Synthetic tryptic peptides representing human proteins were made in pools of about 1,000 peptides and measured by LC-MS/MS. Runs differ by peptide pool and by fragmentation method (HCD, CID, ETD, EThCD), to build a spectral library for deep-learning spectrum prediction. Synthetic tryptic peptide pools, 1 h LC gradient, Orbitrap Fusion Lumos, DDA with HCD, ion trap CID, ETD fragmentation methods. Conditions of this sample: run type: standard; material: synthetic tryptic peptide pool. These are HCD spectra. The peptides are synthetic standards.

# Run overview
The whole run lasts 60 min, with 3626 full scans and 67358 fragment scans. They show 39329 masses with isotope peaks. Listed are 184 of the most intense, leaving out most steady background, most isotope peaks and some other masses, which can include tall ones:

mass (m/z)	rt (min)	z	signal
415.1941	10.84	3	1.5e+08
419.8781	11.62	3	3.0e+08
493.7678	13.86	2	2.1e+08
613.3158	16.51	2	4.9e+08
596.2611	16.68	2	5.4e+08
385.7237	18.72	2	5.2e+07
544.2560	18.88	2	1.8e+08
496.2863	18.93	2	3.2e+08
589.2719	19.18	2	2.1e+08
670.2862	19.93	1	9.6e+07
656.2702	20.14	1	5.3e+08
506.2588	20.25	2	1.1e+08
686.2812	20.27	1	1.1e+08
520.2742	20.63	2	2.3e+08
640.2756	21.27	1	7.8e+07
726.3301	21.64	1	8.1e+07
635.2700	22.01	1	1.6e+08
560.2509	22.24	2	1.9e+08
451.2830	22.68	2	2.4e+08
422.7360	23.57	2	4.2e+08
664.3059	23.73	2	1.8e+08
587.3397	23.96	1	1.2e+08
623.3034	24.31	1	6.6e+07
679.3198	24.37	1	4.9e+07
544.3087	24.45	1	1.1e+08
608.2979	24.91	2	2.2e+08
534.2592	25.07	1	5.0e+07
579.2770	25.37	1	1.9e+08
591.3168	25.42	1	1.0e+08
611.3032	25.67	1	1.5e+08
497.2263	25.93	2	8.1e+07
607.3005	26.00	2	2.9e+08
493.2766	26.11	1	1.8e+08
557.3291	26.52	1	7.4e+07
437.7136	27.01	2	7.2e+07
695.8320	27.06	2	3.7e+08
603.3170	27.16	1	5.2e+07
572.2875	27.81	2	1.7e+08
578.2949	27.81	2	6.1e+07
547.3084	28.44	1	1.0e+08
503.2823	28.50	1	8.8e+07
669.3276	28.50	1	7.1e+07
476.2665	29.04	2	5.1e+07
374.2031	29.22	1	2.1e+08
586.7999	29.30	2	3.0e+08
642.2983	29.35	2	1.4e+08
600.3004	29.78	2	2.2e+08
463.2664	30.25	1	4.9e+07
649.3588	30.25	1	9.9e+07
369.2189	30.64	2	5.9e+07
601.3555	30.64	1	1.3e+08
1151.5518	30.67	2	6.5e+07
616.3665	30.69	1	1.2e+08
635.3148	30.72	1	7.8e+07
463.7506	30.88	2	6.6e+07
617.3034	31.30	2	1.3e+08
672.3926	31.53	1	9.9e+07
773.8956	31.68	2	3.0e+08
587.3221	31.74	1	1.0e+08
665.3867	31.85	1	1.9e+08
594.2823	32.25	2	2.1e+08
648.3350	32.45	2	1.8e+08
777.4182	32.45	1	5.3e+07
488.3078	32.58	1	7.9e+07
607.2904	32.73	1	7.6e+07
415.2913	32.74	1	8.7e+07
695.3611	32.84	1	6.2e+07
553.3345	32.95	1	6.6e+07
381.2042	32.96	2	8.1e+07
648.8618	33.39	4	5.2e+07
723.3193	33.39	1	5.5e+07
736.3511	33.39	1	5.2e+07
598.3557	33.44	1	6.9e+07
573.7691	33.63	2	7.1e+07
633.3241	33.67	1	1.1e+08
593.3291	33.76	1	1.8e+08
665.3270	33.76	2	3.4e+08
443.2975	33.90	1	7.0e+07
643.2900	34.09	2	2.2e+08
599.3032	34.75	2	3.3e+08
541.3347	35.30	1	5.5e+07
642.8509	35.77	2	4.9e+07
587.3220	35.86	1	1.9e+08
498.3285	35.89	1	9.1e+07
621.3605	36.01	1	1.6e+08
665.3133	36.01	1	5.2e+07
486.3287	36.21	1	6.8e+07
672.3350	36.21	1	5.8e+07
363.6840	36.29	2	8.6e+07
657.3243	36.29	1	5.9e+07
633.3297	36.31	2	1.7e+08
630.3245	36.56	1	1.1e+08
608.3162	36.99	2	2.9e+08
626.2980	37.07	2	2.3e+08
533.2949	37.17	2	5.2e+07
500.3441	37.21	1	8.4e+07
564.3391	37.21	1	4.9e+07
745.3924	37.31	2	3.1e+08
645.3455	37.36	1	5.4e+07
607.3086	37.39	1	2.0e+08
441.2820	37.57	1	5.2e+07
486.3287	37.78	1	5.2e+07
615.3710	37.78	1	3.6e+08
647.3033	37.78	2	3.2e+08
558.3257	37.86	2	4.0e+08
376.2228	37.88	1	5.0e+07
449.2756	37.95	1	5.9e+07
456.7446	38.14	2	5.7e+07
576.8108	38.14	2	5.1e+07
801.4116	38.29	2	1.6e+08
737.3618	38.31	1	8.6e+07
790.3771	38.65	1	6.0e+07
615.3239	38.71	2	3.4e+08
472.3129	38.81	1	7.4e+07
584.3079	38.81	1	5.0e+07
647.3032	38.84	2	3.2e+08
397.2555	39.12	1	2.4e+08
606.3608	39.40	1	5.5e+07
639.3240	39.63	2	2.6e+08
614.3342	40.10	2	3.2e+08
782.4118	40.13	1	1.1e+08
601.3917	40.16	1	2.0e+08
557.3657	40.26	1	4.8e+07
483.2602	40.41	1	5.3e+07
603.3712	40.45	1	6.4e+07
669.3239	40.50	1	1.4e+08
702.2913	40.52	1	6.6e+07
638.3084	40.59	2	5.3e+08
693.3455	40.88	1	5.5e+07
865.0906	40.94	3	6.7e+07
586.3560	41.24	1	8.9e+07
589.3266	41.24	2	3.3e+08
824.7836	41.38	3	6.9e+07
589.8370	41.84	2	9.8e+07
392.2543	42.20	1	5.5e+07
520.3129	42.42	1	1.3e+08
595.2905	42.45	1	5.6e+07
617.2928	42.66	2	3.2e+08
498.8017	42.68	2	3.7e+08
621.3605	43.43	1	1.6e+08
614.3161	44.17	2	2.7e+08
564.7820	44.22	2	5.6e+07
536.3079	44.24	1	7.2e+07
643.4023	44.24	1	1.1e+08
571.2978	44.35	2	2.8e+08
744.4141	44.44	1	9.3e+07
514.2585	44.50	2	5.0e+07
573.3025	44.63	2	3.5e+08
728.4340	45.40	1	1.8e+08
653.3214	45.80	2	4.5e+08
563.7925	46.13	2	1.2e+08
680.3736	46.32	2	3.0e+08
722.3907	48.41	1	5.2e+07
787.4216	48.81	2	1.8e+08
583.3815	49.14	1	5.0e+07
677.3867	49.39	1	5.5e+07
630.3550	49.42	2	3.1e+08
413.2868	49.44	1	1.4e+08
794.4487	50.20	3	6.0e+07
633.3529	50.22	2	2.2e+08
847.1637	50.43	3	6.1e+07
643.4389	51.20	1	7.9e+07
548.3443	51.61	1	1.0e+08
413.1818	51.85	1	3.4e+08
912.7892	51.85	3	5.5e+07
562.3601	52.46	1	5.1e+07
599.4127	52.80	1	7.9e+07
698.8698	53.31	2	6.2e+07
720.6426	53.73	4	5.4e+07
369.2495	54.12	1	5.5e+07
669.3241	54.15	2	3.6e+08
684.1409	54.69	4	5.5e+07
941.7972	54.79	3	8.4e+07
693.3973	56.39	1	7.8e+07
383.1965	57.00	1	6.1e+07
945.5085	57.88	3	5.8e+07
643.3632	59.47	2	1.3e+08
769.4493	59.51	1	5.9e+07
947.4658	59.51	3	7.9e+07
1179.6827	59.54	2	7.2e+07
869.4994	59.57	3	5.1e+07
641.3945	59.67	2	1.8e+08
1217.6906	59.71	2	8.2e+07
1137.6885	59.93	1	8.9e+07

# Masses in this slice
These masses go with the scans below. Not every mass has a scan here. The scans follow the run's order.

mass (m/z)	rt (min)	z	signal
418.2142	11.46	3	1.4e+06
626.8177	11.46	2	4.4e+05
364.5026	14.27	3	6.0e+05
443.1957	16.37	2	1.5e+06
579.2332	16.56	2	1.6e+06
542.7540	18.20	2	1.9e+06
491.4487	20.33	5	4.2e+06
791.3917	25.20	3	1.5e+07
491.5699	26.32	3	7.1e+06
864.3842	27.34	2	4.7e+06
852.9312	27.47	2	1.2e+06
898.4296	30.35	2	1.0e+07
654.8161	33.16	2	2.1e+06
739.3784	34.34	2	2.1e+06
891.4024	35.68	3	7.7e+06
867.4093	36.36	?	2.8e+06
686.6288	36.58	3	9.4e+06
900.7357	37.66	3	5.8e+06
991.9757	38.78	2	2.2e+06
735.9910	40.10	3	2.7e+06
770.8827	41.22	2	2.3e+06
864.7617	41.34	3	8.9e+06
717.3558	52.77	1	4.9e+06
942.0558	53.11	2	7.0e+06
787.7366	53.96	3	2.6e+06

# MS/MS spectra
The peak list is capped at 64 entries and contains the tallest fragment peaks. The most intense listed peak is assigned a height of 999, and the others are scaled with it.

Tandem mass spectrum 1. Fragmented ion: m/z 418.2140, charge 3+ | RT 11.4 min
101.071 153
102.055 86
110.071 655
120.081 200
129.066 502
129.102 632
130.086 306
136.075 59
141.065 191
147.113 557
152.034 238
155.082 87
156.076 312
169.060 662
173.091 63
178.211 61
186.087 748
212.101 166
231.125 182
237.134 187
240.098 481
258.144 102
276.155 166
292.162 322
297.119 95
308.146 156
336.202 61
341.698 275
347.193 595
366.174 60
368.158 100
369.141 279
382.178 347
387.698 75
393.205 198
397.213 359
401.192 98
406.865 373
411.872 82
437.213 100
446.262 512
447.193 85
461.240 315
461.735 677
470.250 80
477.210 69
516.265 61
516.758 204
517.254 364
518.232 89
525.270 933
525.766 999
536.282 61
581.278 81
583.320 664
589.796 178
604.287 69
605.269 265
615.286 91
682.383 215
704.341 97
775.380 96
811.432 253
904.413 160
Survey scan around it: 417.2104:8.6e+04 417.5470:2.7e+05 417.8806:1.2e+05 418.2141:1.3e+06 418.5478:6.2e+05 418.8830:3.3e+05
Rank 1: GQQQEVHVAEK
Probability: 0.99
Annotated peaks: 101.071: imm(Q) | 102.055: imm(E) | 110.071: imm(H) | 129.102: y1-H2O | 130.086: y1-NH3 | 147.113: y1 | 169.060: b2-NH3 | 186.087: b2 | 237.134: int VH | 258.144: y2-H2O | 276.155: y2 | 292.162: y5++ | 297.119: b3-NH3 | 336.202: int VHV | 341.698: y6++ | 347.193: y3 | 366.174: int EVH | 397.213: y7-H2O++ | 437.213: int HVAE | 446.262: y4 | 461.240: y8-H2O++ | 461.735: y8-NH3++ | 470.250: y8++ | 525.270: y9-H2O++ | 525.766: y9-NH3++ | 583.320: y5 | 589.796: y10-NH3++ | 682.383: y6 | 811.432: y7

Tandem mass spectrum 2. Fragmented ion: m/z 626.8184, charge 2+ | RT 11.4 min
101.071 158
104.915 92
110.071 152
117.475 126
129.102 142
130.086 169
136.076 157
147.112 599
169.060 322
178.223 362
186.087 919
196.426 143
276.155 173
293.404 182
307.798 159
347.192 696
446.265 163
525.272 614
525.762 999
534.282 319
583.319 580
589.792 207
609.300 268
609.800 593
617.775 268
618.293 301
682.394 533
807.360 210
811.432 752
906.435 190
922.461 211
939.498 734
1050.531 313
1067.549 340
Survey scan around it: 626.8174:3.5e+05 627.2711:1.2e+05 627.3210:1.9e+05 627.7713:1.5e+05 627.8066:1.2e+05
Same neutral mass as scan 1, in a different charge state and at about the same time. Recurring here: that scan's b2, y1, y2, y3, y4, y5, y6 and y7.
Rank 1: GQQQEVHVAEK
Probability: 0.99
Annotated peaks: 101.071: imm(Q) | 110.071: imm(H) | 129.102: y1-H2O | 130.086: y1-NH3 | 147.112: y1 | 169.060: b2-NH3 | 186.087: b2 | 276.155: y2 | 347.192: y3 | 446.265: y4 | 525.272: y9-H2O++ | 525.762: y9-NH3++ | 534.282: y9++ | 583.319: y5 | 589.792: y10-NH3++ | 618.293: parent-NH3++ | 682.394: y6 | 807.360: b7 | 811.432: y7 | 906.435: b8 | 922.461: y8-NH3 | 939.498: y8 | 1050.531: y9-NH3 | 1067.549: y9

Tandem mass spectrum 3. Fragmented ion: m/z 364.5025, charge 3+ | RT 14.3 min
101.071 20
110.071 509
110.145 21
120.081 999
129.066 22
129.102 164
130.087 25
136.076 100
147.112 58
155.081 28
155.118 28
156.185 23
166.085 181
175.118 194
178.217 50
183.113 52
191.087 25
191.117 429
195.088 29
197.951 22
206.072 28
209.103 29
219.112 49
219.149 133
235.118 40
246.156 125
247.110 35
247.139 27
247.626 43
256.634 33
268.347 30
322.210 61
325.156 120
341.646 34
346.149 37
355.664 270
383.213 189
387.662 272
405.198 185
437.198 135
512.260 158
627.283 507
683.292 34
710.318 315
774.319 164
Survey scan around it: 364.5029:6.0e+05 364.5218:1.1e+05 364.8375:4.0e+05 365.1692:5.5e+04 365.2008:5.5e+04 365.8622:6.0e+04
Rank 1: AFVM[+15.9949]DEHAR
Probability: 0.99
Annotated peaks: 110.071: imm(H) | 120.081: imm(F) | 175.118: y1 | 191.117: a2 | 209.103: int HA | 219.112: b2 | 219.149: int FV-CO | 246.156: y2 | 247.110: int VM[+15.9949] | 247.139: int FV | 247.626: y4-H2O++ | 256.634: y4++ | 355.664: y6-CH4SO++ | 383.213: y3 | 387.662: y6++ | 405.198: y7-CH4SO++ | 437.198: y7++ | 512.260: y4 | 627.283: y5 | 710.318: y6-CH4SO | 774.319: y6

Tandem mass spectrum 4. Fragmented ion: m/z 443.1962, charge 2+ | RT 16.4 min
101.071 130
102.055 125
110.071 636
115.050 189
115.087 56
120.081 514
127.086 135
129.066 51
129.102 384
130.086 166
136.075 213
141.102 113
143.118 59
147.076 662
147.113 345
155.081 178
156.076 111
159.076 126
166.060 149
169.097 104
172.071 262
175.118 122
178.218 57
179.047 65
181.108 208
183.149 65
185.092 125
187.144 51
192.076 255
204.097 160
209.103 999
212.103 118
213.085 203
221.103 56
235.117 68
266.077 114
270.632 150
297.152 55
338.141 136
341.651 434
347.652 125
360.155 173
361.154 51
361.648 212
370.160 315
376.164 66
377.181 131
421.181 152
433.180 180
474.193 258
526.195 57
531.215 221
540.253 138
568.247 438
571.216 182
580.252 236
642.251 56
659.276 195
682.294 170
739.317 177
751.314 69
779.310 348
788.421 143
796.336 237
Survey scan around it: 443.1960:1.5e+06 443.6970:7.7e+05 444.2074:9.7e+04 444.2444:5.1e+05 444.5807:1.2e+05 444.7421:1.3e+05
Rank 1: AHPDFNGGA
Probability: 0.99
Annotated peaks: 110.071: imm(H) | 115.050: int GG | 120.081: imm(F) | 129.066: y2-H2O | 147.076: y2 | 172.071: int NG | 181.108: a2 | 185.092: int PD-CO | 204.097: y3 | 209.103: b2 | 213.085: int PD | 235.117: int HP | 341.651: b6++ | 360.155: int PDF | 361.154: b7-H2O++ | 361.648: b7-NH3++ | 370.160: b7++ | 376.164: int FNGG | 421.181: b4 | 474.193: int PDFN | 531.215: int PDFNG | 540.253: a5 | 568.247: b5 | 659.276: y7-H2O | 682.294: b6 | 739.317: b7 | 779.310: b8-NH3 | 796.336: b8

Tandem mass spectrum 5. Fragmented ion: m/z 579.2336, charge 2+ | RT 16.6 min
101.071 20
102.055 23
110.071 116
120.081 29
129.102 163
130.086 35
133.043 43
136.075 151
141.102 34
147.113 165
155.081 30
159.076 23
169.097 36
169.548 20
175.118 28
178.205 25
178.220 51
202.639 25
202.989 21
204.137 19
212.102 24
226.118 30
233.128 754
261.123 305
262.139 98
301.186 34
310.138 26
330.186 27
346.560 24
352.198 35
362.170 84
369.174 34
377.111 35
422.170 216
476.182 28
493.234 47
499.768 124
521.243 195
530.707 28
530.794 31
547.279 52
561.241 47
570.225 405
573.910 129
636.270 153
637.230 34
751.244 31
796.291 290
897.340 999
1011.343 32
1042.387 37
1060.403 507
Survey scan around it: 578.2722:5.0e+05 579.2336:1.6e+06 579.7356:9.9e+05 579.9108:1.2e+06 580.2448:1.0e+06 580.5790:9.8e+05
Rank 1: PYTC[+57.0215]DVC[+57.0215]DK
Probability: 0.99
Annotated peaks: 129.102: y1-H2O | 130.086: y1-NH3 | 133.043: imm(C(cam)) | 136.075: imm(Y) | 147.113: y1 | 233.128: a2 | 261.123: b2 | 262.139: y2 | 362.170: b3 | 377.111: int TC[+57.0215]D | 422.170: y3 | 476.182: int TC[+57.0215]DV | 521.243: y4 | 530.707: y8++ | 570.225: parent-H2O++ | 636.270: y5 | 637.230: b5 | 796.291: y6 | 897.340: y7 | 1011.343: b8 | 1042.387: y8-H2O | 1060.403: y8

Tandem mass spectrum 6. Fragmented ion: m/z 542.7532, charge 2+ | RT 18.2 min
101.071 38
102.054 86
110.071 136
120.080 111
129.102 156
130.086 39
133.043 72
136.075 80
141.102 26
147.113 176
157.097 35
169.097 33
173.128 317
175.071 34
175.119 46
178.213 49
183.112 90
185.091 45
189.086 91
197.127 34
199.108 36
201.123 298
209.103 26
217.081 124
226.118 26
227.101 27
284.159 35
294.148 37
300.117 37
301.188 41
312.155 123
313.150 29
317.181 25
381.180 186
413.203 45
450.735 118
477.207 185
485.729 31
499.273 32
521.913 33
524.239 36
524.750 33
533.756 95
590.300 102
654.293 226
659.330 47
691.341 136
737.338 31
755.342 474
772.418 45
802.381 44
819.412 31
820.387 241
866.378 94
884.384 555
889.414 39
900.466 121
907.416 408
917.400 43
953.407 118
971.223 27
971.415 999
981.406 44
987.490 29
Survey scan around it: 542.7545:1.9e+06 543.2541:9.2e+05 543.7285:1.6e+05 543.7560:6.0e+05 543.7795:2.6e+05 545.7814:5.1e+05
Rank 1: ISETLC[+57.0215]SM[+15.9949]K
Probability: 0.99
Annotated peaks: 102.054: imm(E) | 129.102: y1-H2O | 130.086: y1-NH3 | 133.043: imm(C(cam)) | 147.113: y1 | 173.128: a2 | 183.112: b2-H2O | 189.086: int SE-CO | 201.123: b2 | 217.081: int SE | 294.148: y2 | 312.155: b3-H2O | 317.181: y3-CH4SO | 381.180: y3 | 413.203: b4-H2O | 477.207: y8-H2O++ | 590.300: y5-CH4SO | 654.293: y5 | 691.341: y6-CH4SO | 737.338: y6-H2O | 755.342: y6 | 820.387: y7-CH4SO | 866.378: y7-H2O | 884.384: y7 | 907.416: y8-CH4SO | 953.407: y8-H2O | 971.415: y8

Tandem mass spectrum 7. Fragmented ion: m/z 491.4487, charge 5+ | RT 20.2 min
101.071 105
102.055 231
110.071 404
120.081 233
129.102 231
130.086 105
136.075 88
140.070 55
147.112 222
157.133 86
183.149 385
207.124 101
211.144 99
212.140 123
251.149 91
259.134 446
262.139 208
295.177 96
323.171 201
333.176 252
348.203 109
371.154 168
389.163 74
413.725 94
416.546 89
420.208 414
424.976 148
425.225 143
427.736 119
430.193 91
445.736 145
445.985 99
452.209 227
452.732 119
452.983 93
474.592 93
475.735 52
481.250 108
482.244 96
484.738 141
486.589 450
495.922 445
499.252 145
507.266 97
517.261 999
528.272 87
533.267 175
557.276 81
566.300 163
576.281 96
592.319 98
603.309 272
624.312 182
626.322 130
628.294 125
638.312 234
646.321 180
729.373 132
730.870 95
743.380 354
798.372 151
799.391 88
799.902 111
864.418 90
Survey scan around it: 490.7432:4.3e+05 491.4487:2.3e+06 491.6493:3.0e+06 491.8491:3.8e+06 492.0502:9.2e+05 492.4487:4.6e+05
Rank 1: PIHAANLHIM[+15.9949]HPHPPQEPSADK
Probability: 0.99
Annotated peaks: 101.071: imm(Q) | 102.055: imm(E) | 110.071: imm(H) | 129.102: y1-H2O | 130.086: y1-NH3 | 147.112: y1 | 183.149: a2 | 211.144: b2 | 251.149: int IH | 259.134: y5++ | 262.139: y2 | 323.171: int PPQ | 333.176: y3 | 348.203: b3 | 371.154: int PSAD | 420.208: y4 | 427.736: b8++ | 452.209: int PPQE | 475.735: y9-H2O++ | 484.738: y9++ | 495.922: b13+++ | 499.252: y5-H2O | 517.261: y5 | 528.272: b14+++ | 557.276: int PHPPQ | 603.309: b16+++ | 626.322: b11++ | 628.294: y6-H2O | 743.380: b13++

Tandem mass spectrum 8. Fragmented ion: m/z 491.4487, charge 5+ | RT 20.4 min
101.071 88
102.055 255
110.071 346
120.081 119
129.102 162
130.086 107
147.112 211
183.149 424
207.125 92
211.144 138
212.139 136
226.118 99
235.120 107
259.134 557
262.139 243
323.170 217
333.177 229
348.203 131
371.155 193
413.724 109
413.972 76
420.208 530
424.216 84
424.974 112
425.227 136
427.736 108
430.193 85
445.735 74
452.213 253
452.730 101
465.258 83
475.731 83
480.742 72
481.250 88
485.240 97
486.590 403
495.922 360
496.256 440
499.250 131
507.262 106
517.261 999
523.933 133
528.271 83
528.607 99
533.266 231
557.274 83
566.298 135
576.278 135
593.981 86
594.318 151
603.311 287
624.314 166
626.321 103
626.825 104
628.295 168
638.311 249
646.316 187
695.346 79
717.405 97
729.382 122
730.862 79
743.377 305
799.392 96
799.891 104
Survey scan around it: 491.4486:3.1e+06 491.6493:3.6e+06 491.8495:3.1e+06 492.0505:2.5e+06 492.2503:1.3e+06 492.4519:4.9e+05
The same precursor as scan 7 and at about the same time. Recurring here: that scan's b14+++, b16+++, y1, y2, y3, y4, y5 and y5++.
Rank 1: PIHAANLHIM[+15.9949]HPHPPQEPSADK
Probability: 0.99
Annotated peaks: 101.071: imm(Q) | 102.055: imm(E) | 110.071: imm(H) | 129.102: y1-H2O | 130.086: y1-NH3 | 147.112: y1 | 183.149: a2 | 207.125: int HP-CO | 211.144: b2 | 226.118: int PQ | 235.120: int HP | 259.134: y5++ | 262.139: y2 | 323.170: int PPQ | 333.177: y3 | 348.203: b3 | 371.155: int PSAD | 420.208: y4 | 427.736: b8++ | 452.213: int PPQE | 475.731: y9-H2O++ | 495.922: b13+++ | 496.256: b13+++ isotope | 499.250: y5-H2O | 517.261: y5 | 528.271: b14+++ | 528.607: b14+++ isotope | 557.274: int PHPPQ | 603.311: b16+++ | 626.321: b11++ | 626.825: b11++ isotope | 628.295: y6-H2O | 717.405: b7 | 743.377: b13++

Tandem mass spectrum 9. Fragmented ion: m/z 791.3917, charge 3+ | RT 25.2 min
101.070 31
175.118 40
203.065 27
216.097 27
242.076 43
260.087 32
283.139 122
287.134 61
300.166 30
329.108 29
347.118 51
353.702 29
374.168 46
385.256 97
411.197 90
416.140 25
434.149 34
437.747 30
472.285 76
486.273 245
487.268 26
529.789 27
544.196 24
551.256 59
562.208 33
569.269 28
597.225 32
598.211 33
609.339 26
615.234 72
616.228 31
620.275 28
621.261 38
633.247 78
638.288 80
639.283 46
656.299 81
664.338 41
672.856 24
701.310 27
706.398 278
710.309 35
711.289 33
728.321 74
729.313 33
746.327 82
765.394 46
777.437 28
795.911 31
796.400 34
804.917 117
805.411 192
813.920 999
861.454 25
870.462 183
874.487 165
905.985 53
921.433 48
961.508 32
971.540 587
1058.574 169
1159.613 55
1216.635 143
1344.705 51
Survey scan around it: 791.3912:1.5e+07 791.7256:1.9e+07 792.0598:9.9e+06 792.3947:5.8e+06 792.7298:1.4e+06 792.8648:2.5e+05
Rank 1: GSDSSQALPGQQGTSPPARPHSPL
Probability: 0.98
Annotated peaks: 101.070: imm(Q) | 203.065: int SD | 216.097: int SQ | 242.076: b3-H2O | 260.087: b3 | 283.139: int PGQ | 287.134: int SQA | 329.108: b4-H2O | 347.118: b4 | 353.702: y6++ | 374.168: int SSQA | 411.197: int PGQQ | 416.140: b5-H2O | 434.149: b5 | 437.747: y8++ | 486.273: y9++ | 529.789: y10++ | 544.196: b6-H2O | 562.208: b6 | 569.269: int PGQQGT | 615.234: b7-H2O | 616.228: b7-NH3 | 633.247: b7 | 664.338: y13-NH3++ | 672.856: y13++ | 706.398: y6 | 728.321: b8-H2O | 729.313: b8-H2O isotope | 746.327: b8 | 765.394: y15++ | 777.437: y7 | 804.917: y16-H2O++ | 805.411: y16-NH3++ | 813.920: y16++ | 861.454: y17-H2O++ | 870.462: y17++ | 874.487: y8 | 905.985: y18++ | 961.508: y19-NH3++ | 971.540: y9 | 1058.574: y10 | 1159.613: y11 | 1216.635: y12 | 1344.705: y13

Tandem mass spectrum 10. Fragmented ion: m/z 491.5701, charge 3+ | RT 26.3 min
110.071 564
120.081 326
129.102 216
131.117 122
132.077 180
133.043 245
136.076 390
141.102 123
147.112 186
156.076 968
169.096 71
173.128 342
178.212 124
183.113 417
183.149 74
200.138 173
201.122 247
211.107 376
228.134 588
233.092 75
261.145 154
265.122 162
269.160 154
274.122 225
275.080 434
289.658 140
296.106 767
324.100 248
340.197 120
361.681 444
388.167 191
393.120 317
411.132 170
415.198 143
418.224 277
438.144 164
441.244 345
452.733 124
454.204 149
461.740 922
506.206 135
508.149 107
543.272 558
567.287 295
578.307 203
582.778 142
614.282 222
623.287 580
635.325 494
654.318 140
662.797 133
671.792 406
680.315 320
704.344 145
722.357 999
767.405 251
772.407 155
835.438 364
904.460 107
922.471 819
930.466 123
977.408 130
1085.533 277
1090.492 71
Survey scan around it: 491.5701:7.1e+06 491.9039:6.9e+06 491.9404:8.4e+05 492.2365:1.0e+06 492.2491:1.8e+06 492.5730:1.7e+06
Rank 1: LNC[+57.0215]YSLSGHTALH
Probability: 0.99
Annotated peaks: 110.071: imm(H) | 133.043: imm(C(cam)) | 136.076: imm(Y) | 156.076: y1 | 173.128: int SL-CO | 183.113: int SL-H2O | 200.138: a2 | 201.122: int SL | 211.107: b2-NH3 | 228.134: b2 | 269.160: y2 | 275.080: int NC[+57.0215] | 289.658: y5++ | 296.106: int C[+57.0215]Y-CO | 324.100: int C[+57.0215]Y | 340.197: y3 | 361.681: y7++ | 388.167: b3 | 393.120: int C[+57.0215]YS-H2O | 411.132: int C[+57.0215]YS | 418.224: y8++ | 438.144: int NC[+57.0215]Y | 441.244: y4 | 452.733: y9-H2O++ | 461.740: y9++ | 543.272: y10++ | 578.307: y5 | 614.282: y11-H2O++ | 623.287: y11++ | 635.325: y6 | 671.792: y12-NH3++ | 680.315: y12++ | 704.344: y7-H2O | 722.357: y7 | 835.438: y8 | 904.460: y9-H2O | 922.471: y9 | 1085.533: y10

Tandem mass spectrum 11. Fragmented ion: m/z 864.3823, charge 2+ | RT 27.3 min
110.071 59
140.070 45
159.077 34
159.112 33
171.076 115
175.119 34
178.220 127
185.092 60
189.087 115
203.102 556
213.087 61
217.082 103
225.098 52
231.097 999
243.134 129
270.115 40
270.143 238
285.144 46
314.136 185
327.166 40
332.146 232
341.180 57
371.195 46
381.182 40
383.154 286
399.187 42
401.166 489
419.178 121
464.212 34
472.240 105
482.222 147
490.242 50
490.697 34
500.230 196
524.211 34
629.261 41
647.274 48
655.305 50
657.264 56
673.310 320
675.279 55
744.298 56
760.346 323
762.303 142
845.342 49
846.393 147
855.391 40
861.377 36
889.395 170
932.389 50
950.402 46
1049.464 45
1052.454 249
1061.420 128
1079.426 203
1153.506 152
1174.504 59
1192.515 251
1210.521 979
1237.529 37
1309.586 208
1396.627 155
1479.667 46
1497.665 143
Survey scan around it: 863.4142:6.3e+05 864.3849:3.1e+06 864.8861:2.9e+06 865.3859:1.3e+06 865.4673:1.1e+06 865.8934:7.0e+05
Rank 1: TETSVGTYESHSTSEL
Probability: 0.99
Annotated peaks: 110.071: imm(H) | 159.077: int GT | 171.076: int TS-H2O | 189.087: int TS | 203.102: a2 | 213.087: b2-H2O | 217.082: int ES | 225.098: int SH | 231.097: b2 | 243.134: y2-H2O | 314.136: b3-H2O | 332.146: b3 | 401.166: b4-H2O | 419.178: b4 | 500.230: b5-H2O | 655.305: y12++ | 673.310: y6 | 760.346: y7 | 855.391: parent-H2O++ | 889.395: y8 | 950.402: b9-H2O | 1052.454: y9 | 1153.506: y10 | 1174.504: b11-H2O | 1192.515: b11 | 1210.521: y11 | 1309.586: y12 | 1396.627: y13 | 1479.667: y14-H2O | 1497.665: y14

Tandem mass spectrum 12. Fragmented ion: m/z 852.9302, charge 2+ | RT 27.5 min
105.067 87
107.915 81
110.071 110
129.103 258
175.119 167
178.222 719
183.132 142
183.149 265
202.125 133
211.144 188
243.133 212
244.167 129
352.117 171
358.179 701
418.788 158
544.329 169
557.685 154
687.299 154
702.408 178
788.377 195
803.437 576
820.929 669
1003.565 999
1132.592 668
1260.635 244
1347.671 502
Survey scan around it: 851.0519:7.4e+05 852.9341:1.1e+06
Rank 1: PLM[+15.9949]SQESLTSAQLQR
Probability: 0.99
Annotated peaks: 175.119: y1 | 183.149: a2 | 211.144: b2 | 358.179: b3 | 544.329: y4 | 702.408: y6 | 803.437: y7 | 820.929: parent-CH4SO++ | 1003.565: y9 | 1132.592: y10 | 1260.635: y11 | 1347.671: y12

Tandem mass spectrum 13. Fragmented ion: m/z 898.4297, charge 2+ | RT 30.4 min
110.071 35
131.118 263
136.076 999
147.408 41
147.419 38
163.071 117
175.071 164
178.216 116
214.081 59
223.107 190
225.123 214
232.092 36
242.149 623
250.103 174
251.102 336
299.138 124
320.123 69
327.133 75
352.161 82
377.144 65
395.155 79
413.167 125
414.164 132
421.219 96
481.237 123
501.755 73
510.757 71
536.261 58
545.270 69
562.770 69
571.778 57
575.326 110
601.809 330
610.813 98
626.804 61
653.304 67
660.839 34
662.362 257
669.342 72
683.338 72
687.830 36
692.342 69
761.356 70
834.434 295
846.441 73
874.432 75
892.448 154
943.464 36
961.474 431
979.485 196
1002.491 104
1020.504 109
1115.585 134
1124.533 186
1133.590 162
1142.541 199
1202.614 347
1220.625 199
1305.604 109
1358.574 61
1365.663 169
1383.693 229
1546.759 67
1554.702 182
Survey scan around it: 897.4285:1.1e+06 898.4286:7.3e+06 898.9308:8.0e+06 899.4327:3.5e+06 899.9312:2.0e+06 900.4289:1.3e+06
Rank 1: LQPVHSPSSSLSYYSSG
Probability: 0.99
Annotated peaks: 110.071: imm(H) | 136.076: imm(Y) | 163.071: y2 | 175.071: int SS | 223.107: int SY-CO | 225.123: b2-NH3 | 232.092: y3-H2O | 242.149: b2 | 250.103: y3 | 251.102: int SY | 299.138: int YY-CO | 327.133: int YY | 395.155: y4-H2O | 413.167: y4 | 414.164: int SYY | 421.219: int PVHS | 501.755: b10-H2O++ | 510.757: b10++ | 575.326: b5 | 601.809: b12-H2O++ | 610.813: b12++ | 662.362: b6 | 683.338: b13-H2O++ | 692.342: b13++ | 846.441: b8 | 1002.491: b10-H2O | 1020.504: b10 | 1115.585: b11-H2O | 1133.590: b11 | 1202.614: b12-H2O | 1220.625: b12 | 1358.574: y13 | 1365.663: b13-H2O | 1383.693: b13 | 1546.759: b14 | 1554.702: y15

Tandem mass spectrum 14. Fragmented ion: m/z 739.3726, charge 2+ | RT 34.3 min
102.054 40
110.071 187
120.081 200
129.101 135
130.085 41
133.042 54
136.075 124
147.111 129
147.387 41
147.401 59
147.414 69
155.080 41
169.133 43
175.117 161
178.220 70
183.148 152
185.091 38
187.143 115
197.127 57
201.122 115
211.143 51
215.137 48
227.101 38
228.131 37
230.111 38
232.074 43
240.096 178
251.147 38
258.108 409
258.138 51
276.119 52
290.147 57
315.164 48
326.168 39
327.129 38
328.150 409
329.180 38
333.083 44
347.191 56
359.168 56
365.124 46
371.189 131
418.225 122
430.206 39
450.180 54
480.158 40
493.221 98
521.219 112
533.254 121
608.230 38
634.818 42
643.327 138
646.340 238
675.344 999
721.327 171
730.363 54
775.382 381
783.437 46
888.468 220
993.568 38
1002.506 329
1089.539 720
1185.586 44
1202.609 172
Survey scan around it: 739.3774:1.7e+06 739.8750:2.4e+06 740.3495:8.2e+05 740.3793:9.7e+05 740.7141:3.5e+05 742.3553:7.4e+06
Rank 1: SSTLSNLELDAAEK
Probability: 0.99
Annotated peaks: 102.054: imm(E) | 129.101: y1-H2O | 130.085: y1-NH3 | 147.111: y1 | 187.143: int TL-CO | 197.127: int TL-H2O | 201.122: int LS | 215.137: int TL | 228.131: int NL | 258.108: b3-H2O | 276.119: b3 | 315.164: int LSN | 329.180: y3-H2O | 347.191: y3 | 371.189: b4-H2O | 418.225: y4 | 533.254: y5 | 643.327: y12-H2O++ | 646.340: y6 | 730.363: parent-H2O++ | 775.382: y7 | 888.468: y8 | 1002.506: y9 | 1089.539: y10

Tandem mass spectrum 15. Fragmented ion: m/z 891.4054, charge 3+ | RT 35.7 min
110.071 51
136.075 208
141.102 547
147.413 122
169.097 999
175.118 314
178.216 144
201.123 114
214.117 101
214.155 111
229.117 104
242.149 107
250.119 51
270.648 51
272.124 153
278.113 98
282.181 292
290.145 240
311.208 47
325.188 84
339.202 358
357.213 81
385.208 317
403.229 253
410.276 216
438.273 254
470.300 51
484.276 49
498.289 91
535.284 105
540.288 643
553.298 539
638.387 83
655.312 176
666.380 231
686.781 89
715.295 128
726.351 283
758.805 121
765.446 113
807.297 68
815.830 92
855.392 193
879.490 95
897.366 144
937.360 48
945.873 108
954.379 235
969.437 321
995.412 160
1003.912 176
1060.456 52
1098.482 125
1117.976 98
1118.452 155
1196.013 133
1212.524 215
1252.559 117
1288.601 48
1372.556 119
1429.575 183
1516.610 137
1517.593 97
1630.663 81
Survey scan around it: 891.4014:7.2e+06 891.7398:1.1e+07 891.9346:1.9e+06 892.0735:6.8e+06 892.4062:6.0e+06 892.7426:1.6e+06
Rank 1: PALGVDIVNYNSGC[+57.0215]NENEADHLDR
Probability: 0.99
Annotated peaks: 110.071: imm(H) | 136.075: imm(Y) | 141.102: a2 | 169.097: b2 | 175.118: y1 | 201.123: int DI-CO | 214.117: int VN | 229.117: int DI | 242.149: int ALG | 250.119: int NY-CO | 270.648: y4++ | 272.124: int GVD | 278.113: int NY | 282.181: b3 | 290.145: y2 | 311.208: a4 | 339.202: b4 | 385.208: int LGVD | 403.229: y3 | 410.276: a5 | 438.273: b5 | 535.284: b6-H2O | 540.288: y4 | 553.298: b6 | 638.387: a7 | 655.312: y5 | 666.380: b7 | 686.781: y11++ | 715.295: y12++ | 726.351: y6 | 758.805: y13++ | 765.446: b8 | 815.830: y14++ | 855.392: y7 | 879.490: b9 | 897.366: y15++ | 945.873: y16-NH3++ | 954.379: y16++ | 969.437: y8 | 995.412: y17-NH3++ | 1003.912: y17++ | 1060.456: y18++ | 1098.482: y9 | 1117.976: y19++ | 1196.013: y21++ | 1212.524: y10 | 1252.559: y22++ | 1372.556: y11 | 1429.575: y12 | 1516.610: y13 | 1517.593: y13 isotope | 1630.663: y14

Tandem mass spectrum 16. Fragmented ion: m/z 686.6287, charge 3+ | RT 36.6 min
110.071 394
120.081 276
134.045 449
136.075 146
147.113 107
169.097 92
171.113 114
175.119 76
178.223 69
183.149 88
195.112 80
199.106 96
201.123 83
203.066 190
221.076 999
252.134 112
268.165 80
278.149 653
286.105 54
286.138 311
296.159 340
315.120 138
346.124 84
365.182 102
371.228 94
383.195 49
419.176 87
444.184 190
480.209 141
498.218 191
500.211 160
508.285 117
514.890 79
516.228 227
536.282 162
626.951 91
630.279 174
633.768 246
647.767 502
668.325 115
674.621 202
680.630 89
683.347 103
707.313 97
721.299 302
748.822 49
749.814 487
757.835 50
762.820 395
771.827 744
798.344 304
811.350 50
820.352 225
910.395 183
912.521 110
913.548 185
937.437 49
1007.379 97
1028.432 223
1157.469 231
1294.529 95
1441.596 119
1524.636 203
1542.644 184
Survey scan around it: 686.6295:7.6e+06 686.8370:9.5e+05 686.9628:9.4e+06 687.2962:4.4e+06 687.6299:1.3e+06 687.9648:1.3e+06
Rank 1: LGDIHFDDDEHFTPPTSD
Probability: 0.99
Annotated peaks: 110.071: imm(H) | 120.081: imm(F) | 134.045: y1 | 171.113: b2 | 195.112: int PP | 199.106: int TP | 203.066: y2-H2O | 221.076: y2 | 278.149: int TPP-H2O | 286.138: b3 | 296.159: int TPP | 383.195: int PPTS | 419.176: y4 | 498.218: y5-H2O | 508.285: a5 | 516.228: y5 | 536.282: b5 | 647.767: b11++ | 683.347: b6 | 721.299: b12++ | 762.820: b13-H2O++ | 771.827: b13++ | 811.350: b14-H2O++ | 820.352: b14++ | 910.395: b16-H2O++ | 1028.432: b9 | 1157.469: b10 | 1294.529: b11 | 1441.596: b12 | 1524.636: b13-H2O | 1542.644: b13

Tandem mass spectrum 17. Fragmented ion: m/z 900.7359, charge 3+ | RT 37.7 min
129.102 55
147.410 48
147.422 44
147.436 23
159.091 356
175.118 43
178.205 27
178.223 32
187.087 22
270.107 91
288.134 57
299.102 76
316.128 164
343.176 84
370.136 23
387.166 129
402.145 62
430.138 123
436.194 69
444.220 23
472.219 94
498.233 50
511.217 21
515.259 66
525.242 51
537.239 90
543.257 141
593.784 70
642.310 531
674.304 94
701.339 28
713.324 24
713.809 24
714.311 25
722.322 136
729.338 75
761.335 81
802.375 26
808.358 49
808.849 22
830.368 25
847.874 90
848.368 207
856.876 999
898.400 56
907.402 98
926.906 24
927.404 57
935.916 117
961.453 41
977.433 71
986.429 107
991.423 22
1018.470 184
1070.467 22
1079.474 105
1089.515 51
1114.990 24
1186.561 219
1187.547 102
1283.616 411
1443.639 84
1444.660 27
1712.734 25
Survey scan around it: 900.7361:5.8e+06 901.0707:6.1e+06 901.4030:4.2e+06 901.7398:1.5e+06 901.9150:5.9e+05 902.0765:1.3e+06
Rank 1: GVWEAWTGTPGDC[+57.0215]PPAGLSSHTC[+57.0215]TR
Probability: 0.99
Annotated peaks: 129.102: a2 | 159.091: imm(W) | 175.118: y1 | 270.107: int PGD | 288.134: int WT | 316.128: int WE | 343.176: b3 | 387.166: int WEA | 430.138: int PGDC[+57.0215] | 436.194: y3 | 444.220: a4 | 472.219: b4 | 515.259: a5 | 525.242: b5-H2O | 537.239: y4 | 543.257: b5 | 593.784: y11++ | 642.310: y12++ | 674.304: y5 | 701.339: a6 | 713.324: y13-H2O++ | 713.809: y13-NH3++ | 714.311: y13-NH3++ isotope | 722.322: y13++ | 729.338: b6 | 761.335: y6 | 808.358: y15++ | 808.849: y15++ isotope | 847.874: y16-H2O++ | 848.368: y7 | 856.876: y16++ | 898.400: y17-H2O++ | 907.402: y17++ | 926.906: y18-H2O++ | 927.404: y18-NH3++ | 935.916: y18++ | 961.453: y8 | 977.433: y19-H2O++ | 986.429: y19++ | 1018.470: y9 | 1070.467: y20-H2O++ | 1079.474: y20++ | 1089.515: y10 | 1114.990: y21++ | 1186.561: y11 | 1187.547: y11 isotope | 1283.616: y12 | 1443.639: y13 | 1444.660: y13 isotope | 1712.734: y16

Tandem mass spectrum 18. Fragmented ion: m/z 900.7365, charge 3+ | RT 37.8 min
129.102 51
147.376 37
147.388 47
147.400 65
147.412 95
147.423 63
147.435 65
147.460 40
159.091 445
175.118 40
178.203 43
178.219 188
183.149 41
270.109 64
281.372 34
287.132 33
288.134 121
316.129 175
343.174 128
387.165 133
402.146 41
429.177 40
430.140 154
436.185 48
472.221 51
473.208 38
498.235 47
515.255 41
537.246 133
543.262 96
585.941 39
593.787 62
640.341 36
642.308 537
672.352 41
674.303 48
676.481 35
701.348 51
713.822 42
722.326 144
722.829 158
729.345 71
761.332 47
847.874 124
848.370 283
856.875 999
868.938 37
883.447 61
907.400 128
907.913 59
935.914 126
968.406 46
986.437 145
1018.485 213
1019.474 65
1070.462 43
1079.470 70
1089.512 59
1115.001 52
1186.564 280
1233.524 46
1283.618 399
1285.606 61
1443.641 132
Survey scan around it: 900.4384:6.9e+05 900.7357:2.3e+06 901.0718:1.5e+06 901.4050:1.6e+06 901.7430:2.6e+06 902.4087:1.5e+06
Same precursor as scan 17 and at about the same time. The peaks in common include scan 17's y13, y13++, y16++, y17++, y18++, y19++, y20++ and y21++.
Rank 1: GVWEAWTGTPGDC[+57.0215]PPAGLSSHTC[+57.0215]TR
Probability: 0.99
Annotated peaks: 129.102: a2 | 159.091: imm(W) | 175.118: y1 | 270.109: int PGD | 288.134: int WT | 316.129: int WE | 343.174: b3 | 387.165: int WEA | 430.140: int PGDC[+57.0215] | 472.221: b4 | 515.255: a5 | 537.246: y4 | 543.262: b5 | 593.787: y11++ | 642.308: y12++ | 674.303: y5 | 701.348: a6 | 713.822: y13-NH3++ | 722.326: y13++ | 722.829: y13++ isotope | 729.345: b6 | 761.332: y6 | 847.874: y16-H2O++ | 848.370: y7 | 856.875: y16++ | 907.400: y17++ | 907.913: y17++ isotope | 935.914: y18++ | 986.437: y19++ | 1018.485: y9 | 1019.474: y9 isotope | 1070.462: y20-H2O++ | 1079.470: y20++ | 1089.512: y10 | 1115.001: y21++ | 1186.564: y11 | 1283.618: y12 | 1443.641: y13

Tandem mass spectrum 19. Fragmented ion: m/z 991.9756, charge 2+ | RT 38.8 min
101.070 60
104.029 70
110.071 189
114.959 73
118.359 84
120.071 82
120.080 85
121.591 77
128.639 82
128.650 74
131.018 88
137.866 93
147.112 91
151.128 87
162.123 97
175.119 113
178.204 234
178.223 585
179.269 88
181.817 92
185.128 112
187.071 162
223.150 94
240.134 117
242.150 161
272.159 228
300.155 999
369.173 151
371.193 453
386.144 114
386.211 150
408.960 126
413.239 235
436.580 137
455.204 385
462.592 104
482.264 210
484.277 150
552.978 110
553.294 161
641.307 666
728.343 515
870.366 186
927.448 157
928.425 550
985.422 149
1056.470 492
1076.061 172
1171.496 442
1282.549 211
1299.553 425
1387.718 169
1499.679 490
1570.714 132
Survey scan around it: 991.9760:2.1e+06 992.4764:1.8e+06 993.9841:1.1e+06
Rank 1: GEILASLQDGAAESPYGHPA
Probability: 0.99
Annotated peaks: 101.070: imm(Q) | 110.071: imm(H) | 185.128: int LA | 187.071: b2 | 242.150: int LQ | 272.159: a3 | 300.155: b3 | 413.239: b4 | 455.204: int PYGH | 484.277: b5 | 553.294: b6-H2O | 641.307: y6 | 728.343: y7 | 928.425: y9 | 1056.470: y11 | 1171.496: y12 | 1282.549: y13-NH3 | 1299.553: y13 | 1499.679: y15 | 1570.714: y16

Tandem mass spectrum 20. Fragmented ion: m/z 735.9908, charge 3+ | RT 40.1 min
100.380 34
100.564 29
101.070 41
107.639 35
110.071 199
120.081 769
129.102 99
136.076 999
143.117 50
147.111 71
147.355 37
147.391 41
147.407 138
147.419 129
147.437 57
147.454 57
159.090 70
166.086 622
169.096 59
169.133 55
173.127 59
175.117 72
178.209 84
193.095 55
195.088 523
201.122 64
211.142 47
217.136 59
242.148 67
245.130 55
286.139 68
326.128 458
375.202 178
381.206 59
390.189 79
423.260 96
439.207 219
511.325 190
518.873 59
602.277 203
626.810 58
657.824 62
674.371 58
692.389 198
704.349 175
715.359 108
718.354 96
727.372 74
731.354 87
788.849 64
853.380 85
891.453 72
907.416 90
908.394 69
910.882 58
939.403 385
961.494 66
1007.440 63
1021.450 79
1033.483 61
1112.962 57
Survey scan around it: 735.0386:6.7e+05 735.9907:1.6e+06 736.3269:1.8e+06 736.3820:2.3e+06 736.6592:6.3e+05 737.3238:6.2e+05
Rank 1: GHMLYLTGDRGIM[+15.9949]DEDGYF
Probability: 0.99
Annotated peaks: 110.071: imm(H) | 120.081: imm(F) | 136.076: imm(Y) | 166.086: y1 | 195.088: b2 | 217.136: int ML-CO | 245.130: int ML | 326.128: b3 | 439.207: b4 | 602.277: b5 | 657.824: b12++ | 715.359: b6 | 731.354: b13++ | 788.849: b14++ | 853.380: b15++ | 910.882: b16++ | 939.403: b17++

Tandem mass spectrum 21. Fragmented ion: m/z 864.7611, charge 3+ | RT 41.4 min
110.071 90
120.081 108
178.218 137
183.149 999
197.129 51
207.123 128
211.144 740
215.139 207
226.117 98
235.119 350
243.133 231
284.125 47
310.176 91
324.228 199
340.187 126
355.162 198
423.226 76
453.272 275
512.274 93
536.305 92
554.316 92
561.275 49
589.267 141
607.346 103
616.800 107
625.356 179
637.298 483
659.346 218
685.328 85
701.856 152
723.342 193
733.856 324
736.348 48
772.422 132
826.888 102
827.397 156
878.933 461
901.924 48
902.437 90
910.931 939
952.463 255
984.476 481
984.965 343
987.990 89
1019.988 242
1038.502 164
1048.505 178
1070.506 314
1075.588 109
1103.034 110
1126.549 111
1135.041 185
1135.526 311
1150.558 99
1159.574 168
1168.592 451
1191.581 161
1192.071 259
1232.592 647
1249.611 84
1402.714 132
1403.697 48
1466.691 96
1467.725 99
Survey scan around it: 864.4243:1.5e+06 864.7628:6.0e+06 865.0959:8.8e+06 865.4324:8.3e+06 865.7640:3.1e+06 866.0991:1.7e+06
Rank 1: PILETAFPAGEPHPSPLDSIM[+15.9949]SNR
Probability: 0.99
Annotated peaks: 110.071: imm(H) | 120.081: imm(F) | 183.149: a2 | 207.123: int PH-CO | 211.144: b2 | 215.139: int LE-CO | 226.117: int PAG | 235.119: int PH | 243.133: int LE | 284.125: int GEP | 324.228: b3 | 355.162: int PAGE | 453.272: b4 | 536.305: b5-H2O | 554.316: b5 | 589.267: int PAGEPH | 607.346: b6-H2O | 616.800: y11++ | 625.356: b6 | 659.346: y6-CH4SO | 685.328: y12++ | 701.856: y13-CH4SO++ | 723.342: y6 | 733.856: y13++ | 772.422: b7 | 826.888: y15++ | 827.397: y15++ isotope | 878.933: y17-CH4SO++ | 901.924: y17-H2O++ | 902.437: y17-H2O++ isotope | 910.931: y17++ | 952.463: y18-CH4SO++ | 984.476: y18++ | 984.965: y18++ isotope | 987.990: y19-CH4SO++ | 1019.988: y19++ | 1038.502: y20-CH4SO++ | 1048.505: y9 | 1070.506: y20++ | 1103.034: y21-CH4SO++ | 1135.041: y21++ | 1135.526: y10 | 1159.574: y22-CH4SO++ | 1168.592: y11-CH4SO | 1191.581: y22++ | 1192.071: y22++ isotope | 1232.592: y11 | 1402.714: y13-CH4SO | 1403.697: y13-CH4SO isotope | 1466.691: y13

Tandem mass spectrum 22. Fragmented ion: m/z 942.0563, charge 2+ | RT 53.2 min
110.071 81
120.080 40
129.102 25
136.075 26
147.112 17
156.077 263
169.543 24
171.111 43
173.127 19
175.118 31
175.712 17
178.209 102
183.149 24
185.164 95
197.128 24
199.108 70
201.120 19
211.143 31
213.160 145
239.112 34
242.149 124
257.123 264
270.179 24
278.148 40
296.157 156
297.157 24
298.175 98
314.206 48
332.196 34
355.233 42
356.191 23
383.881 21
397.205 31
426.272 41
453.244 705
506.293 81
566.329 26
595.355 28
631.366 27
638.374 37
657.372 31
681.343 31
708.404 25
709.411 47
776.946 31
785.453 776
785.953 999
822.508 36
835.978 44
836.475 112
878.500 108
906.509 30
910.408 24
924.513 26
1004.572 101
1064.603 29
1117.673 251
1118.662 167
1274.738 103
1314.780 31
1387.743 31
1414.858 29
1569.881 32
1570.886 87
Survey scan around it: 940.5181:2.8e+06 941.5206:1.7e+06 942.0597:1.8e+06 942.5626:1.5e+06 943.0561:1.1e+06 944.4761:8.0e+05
Rank 1: VITPPTPISVGLAAIPVTH
Probability: 0.99
Annotated peaks: 110.071: imm(H) | 156.077: y1 | 171.111: int GL | 173.127: int IS-CO | 183.149: int PI-CO | 185.164: a2 | 197.128: int PV | 199.108: int TP | 201.120: int IS | 211.143: int PI | 213.160: b2 | 239.112: y2-H2O | 242.149: int GLA | 257.123: y2 | 270.179: int VGL | 278.148: int TPP-H2O | 296.157: int TPP | 297.157: int TPP isotope | 298.175: int PIS | 314.206: b3 | 356.191: y3 | 397.205: int TPPT | 453.244: y4 | 506.293: int PPTPI | 566.329: y5 | 708.404: y7 | 785.453: y16++ | 785.953: y16++ isotope | 835.978: y17++ | 878.500: y9 | 906.509: b9 | 1064.603: y11 | 1274.738: y13 | 1569.881: y16

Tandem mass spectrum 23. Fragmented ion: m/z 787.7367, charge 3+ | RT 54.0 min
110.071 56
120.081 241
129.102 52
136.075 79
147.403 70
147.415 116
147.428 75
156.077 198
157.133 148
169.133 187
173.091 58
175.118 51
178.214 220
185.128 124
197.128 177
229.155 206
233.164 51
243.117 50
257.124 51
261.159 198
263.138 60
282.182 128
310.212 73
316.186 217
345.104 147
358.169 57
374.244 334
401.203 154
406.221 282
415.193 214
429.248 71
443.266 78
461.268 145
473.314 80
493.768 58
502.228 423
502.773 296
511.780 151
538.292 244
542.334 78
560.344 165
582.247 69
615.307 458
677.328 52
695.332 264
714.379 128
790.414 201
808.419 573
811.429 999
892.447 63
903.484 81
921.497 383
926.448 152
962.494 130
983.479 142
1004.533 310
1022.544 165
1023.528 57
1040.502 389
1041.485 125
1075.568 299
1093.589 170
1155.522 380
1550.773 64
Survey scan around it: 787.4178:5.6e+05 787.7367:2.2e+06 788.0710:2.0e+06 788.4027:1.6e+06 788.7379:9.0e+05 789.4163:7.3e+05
Rank 1: ETVHDLLLTALDGGDPVLSGTTH
Probability: 0.99
Annotated peaks: 110.071: imm(H) | 156.077: y1 | 157.133: int AL-CO | 169.133: int PV-CO | 173.091: int TA | 185.128: int AL | 197.128: int PV | 257.124: y2 | 310.212: int PVL | 345.104: int DGGD | 358.169: y3 | 401.203: int TALD | 406.221: y8++ | 415.193: y4 | 502.228: y5 | 502.773: b9-H2O++ | 511.780: b9++ | 538.292: b10-H2O++ | 582.247: b5 | 615.307: y6 | 677.328: b6-H2O | 695.332: b6 | 714.379: y7 | 790.414: b7-H2O | 808.419: b7 | 811.429: y8 | 903.484: b8-H2O | 921.497: b8 | 926.448: y9 | 983.479: y10 | 1004.533: b9-H2O | 1022.544: b9 | 1040.502: y11 | 1075.568: b10-H2O | 1093.589: b10 | 1155.522: y12 | 1550.773: b15

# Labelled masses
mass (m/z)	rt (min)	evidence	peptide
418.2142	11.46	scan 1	GQQQEVHVAEK
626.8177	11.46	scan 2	GQQQEVHVAEK
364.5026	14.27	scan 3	AFVM[+15.9949]DEHAR
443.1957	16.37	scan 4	AHPDFNGGA
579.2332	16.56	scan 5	PYTC[+57.0215]DVC[+57.0215]DK
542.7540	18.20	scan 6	ISETLC[+57.0215]SM[+15.9949]K
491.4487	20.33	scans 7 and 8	PIHAANLHIM[+15.9949]HPHPPQEPSADK
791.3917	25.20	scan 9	GSDSSQALPGQQGTSPPARPHSPL
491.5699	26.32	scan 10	LNC[+57.0215]YSLSGHTALH
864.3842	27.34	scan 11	TETSVGTYESHSTSEL
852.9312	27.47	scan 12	PLM[+15.9949]SQESLTSAQLQR
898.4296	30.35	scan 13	LQPVHSPSSSLSYYSSG
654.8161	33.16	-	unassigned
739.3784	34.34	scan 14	SSTLSNLELDAAEK
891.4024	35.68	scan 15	PALGVDIVNYNSGC[+57.0215]NENEADHLDR
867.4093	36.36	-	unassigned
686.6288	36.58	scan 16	LGDIHFDDDEHFTPPTSD
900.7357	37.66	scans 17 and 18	GVWEAWTGTPGDC[+57.0215]PPAGLSSHTC[+57.0215]TR
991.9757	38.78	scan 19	GEILASLQDGAAESPYGHPA
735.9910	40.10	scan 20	GHMLYLTGDRGIM[+15.9949]DEDGYF
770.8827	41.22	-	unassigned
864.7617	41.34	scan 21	PILETAFPAGEPHPSPLDSIM[+15.9949]SNR
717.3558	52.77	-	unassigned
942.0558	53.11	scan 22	VITPPTPISVGLAAIPVTH
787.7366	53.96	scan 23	ETVHDLLLTALDGGDPVLSGTTH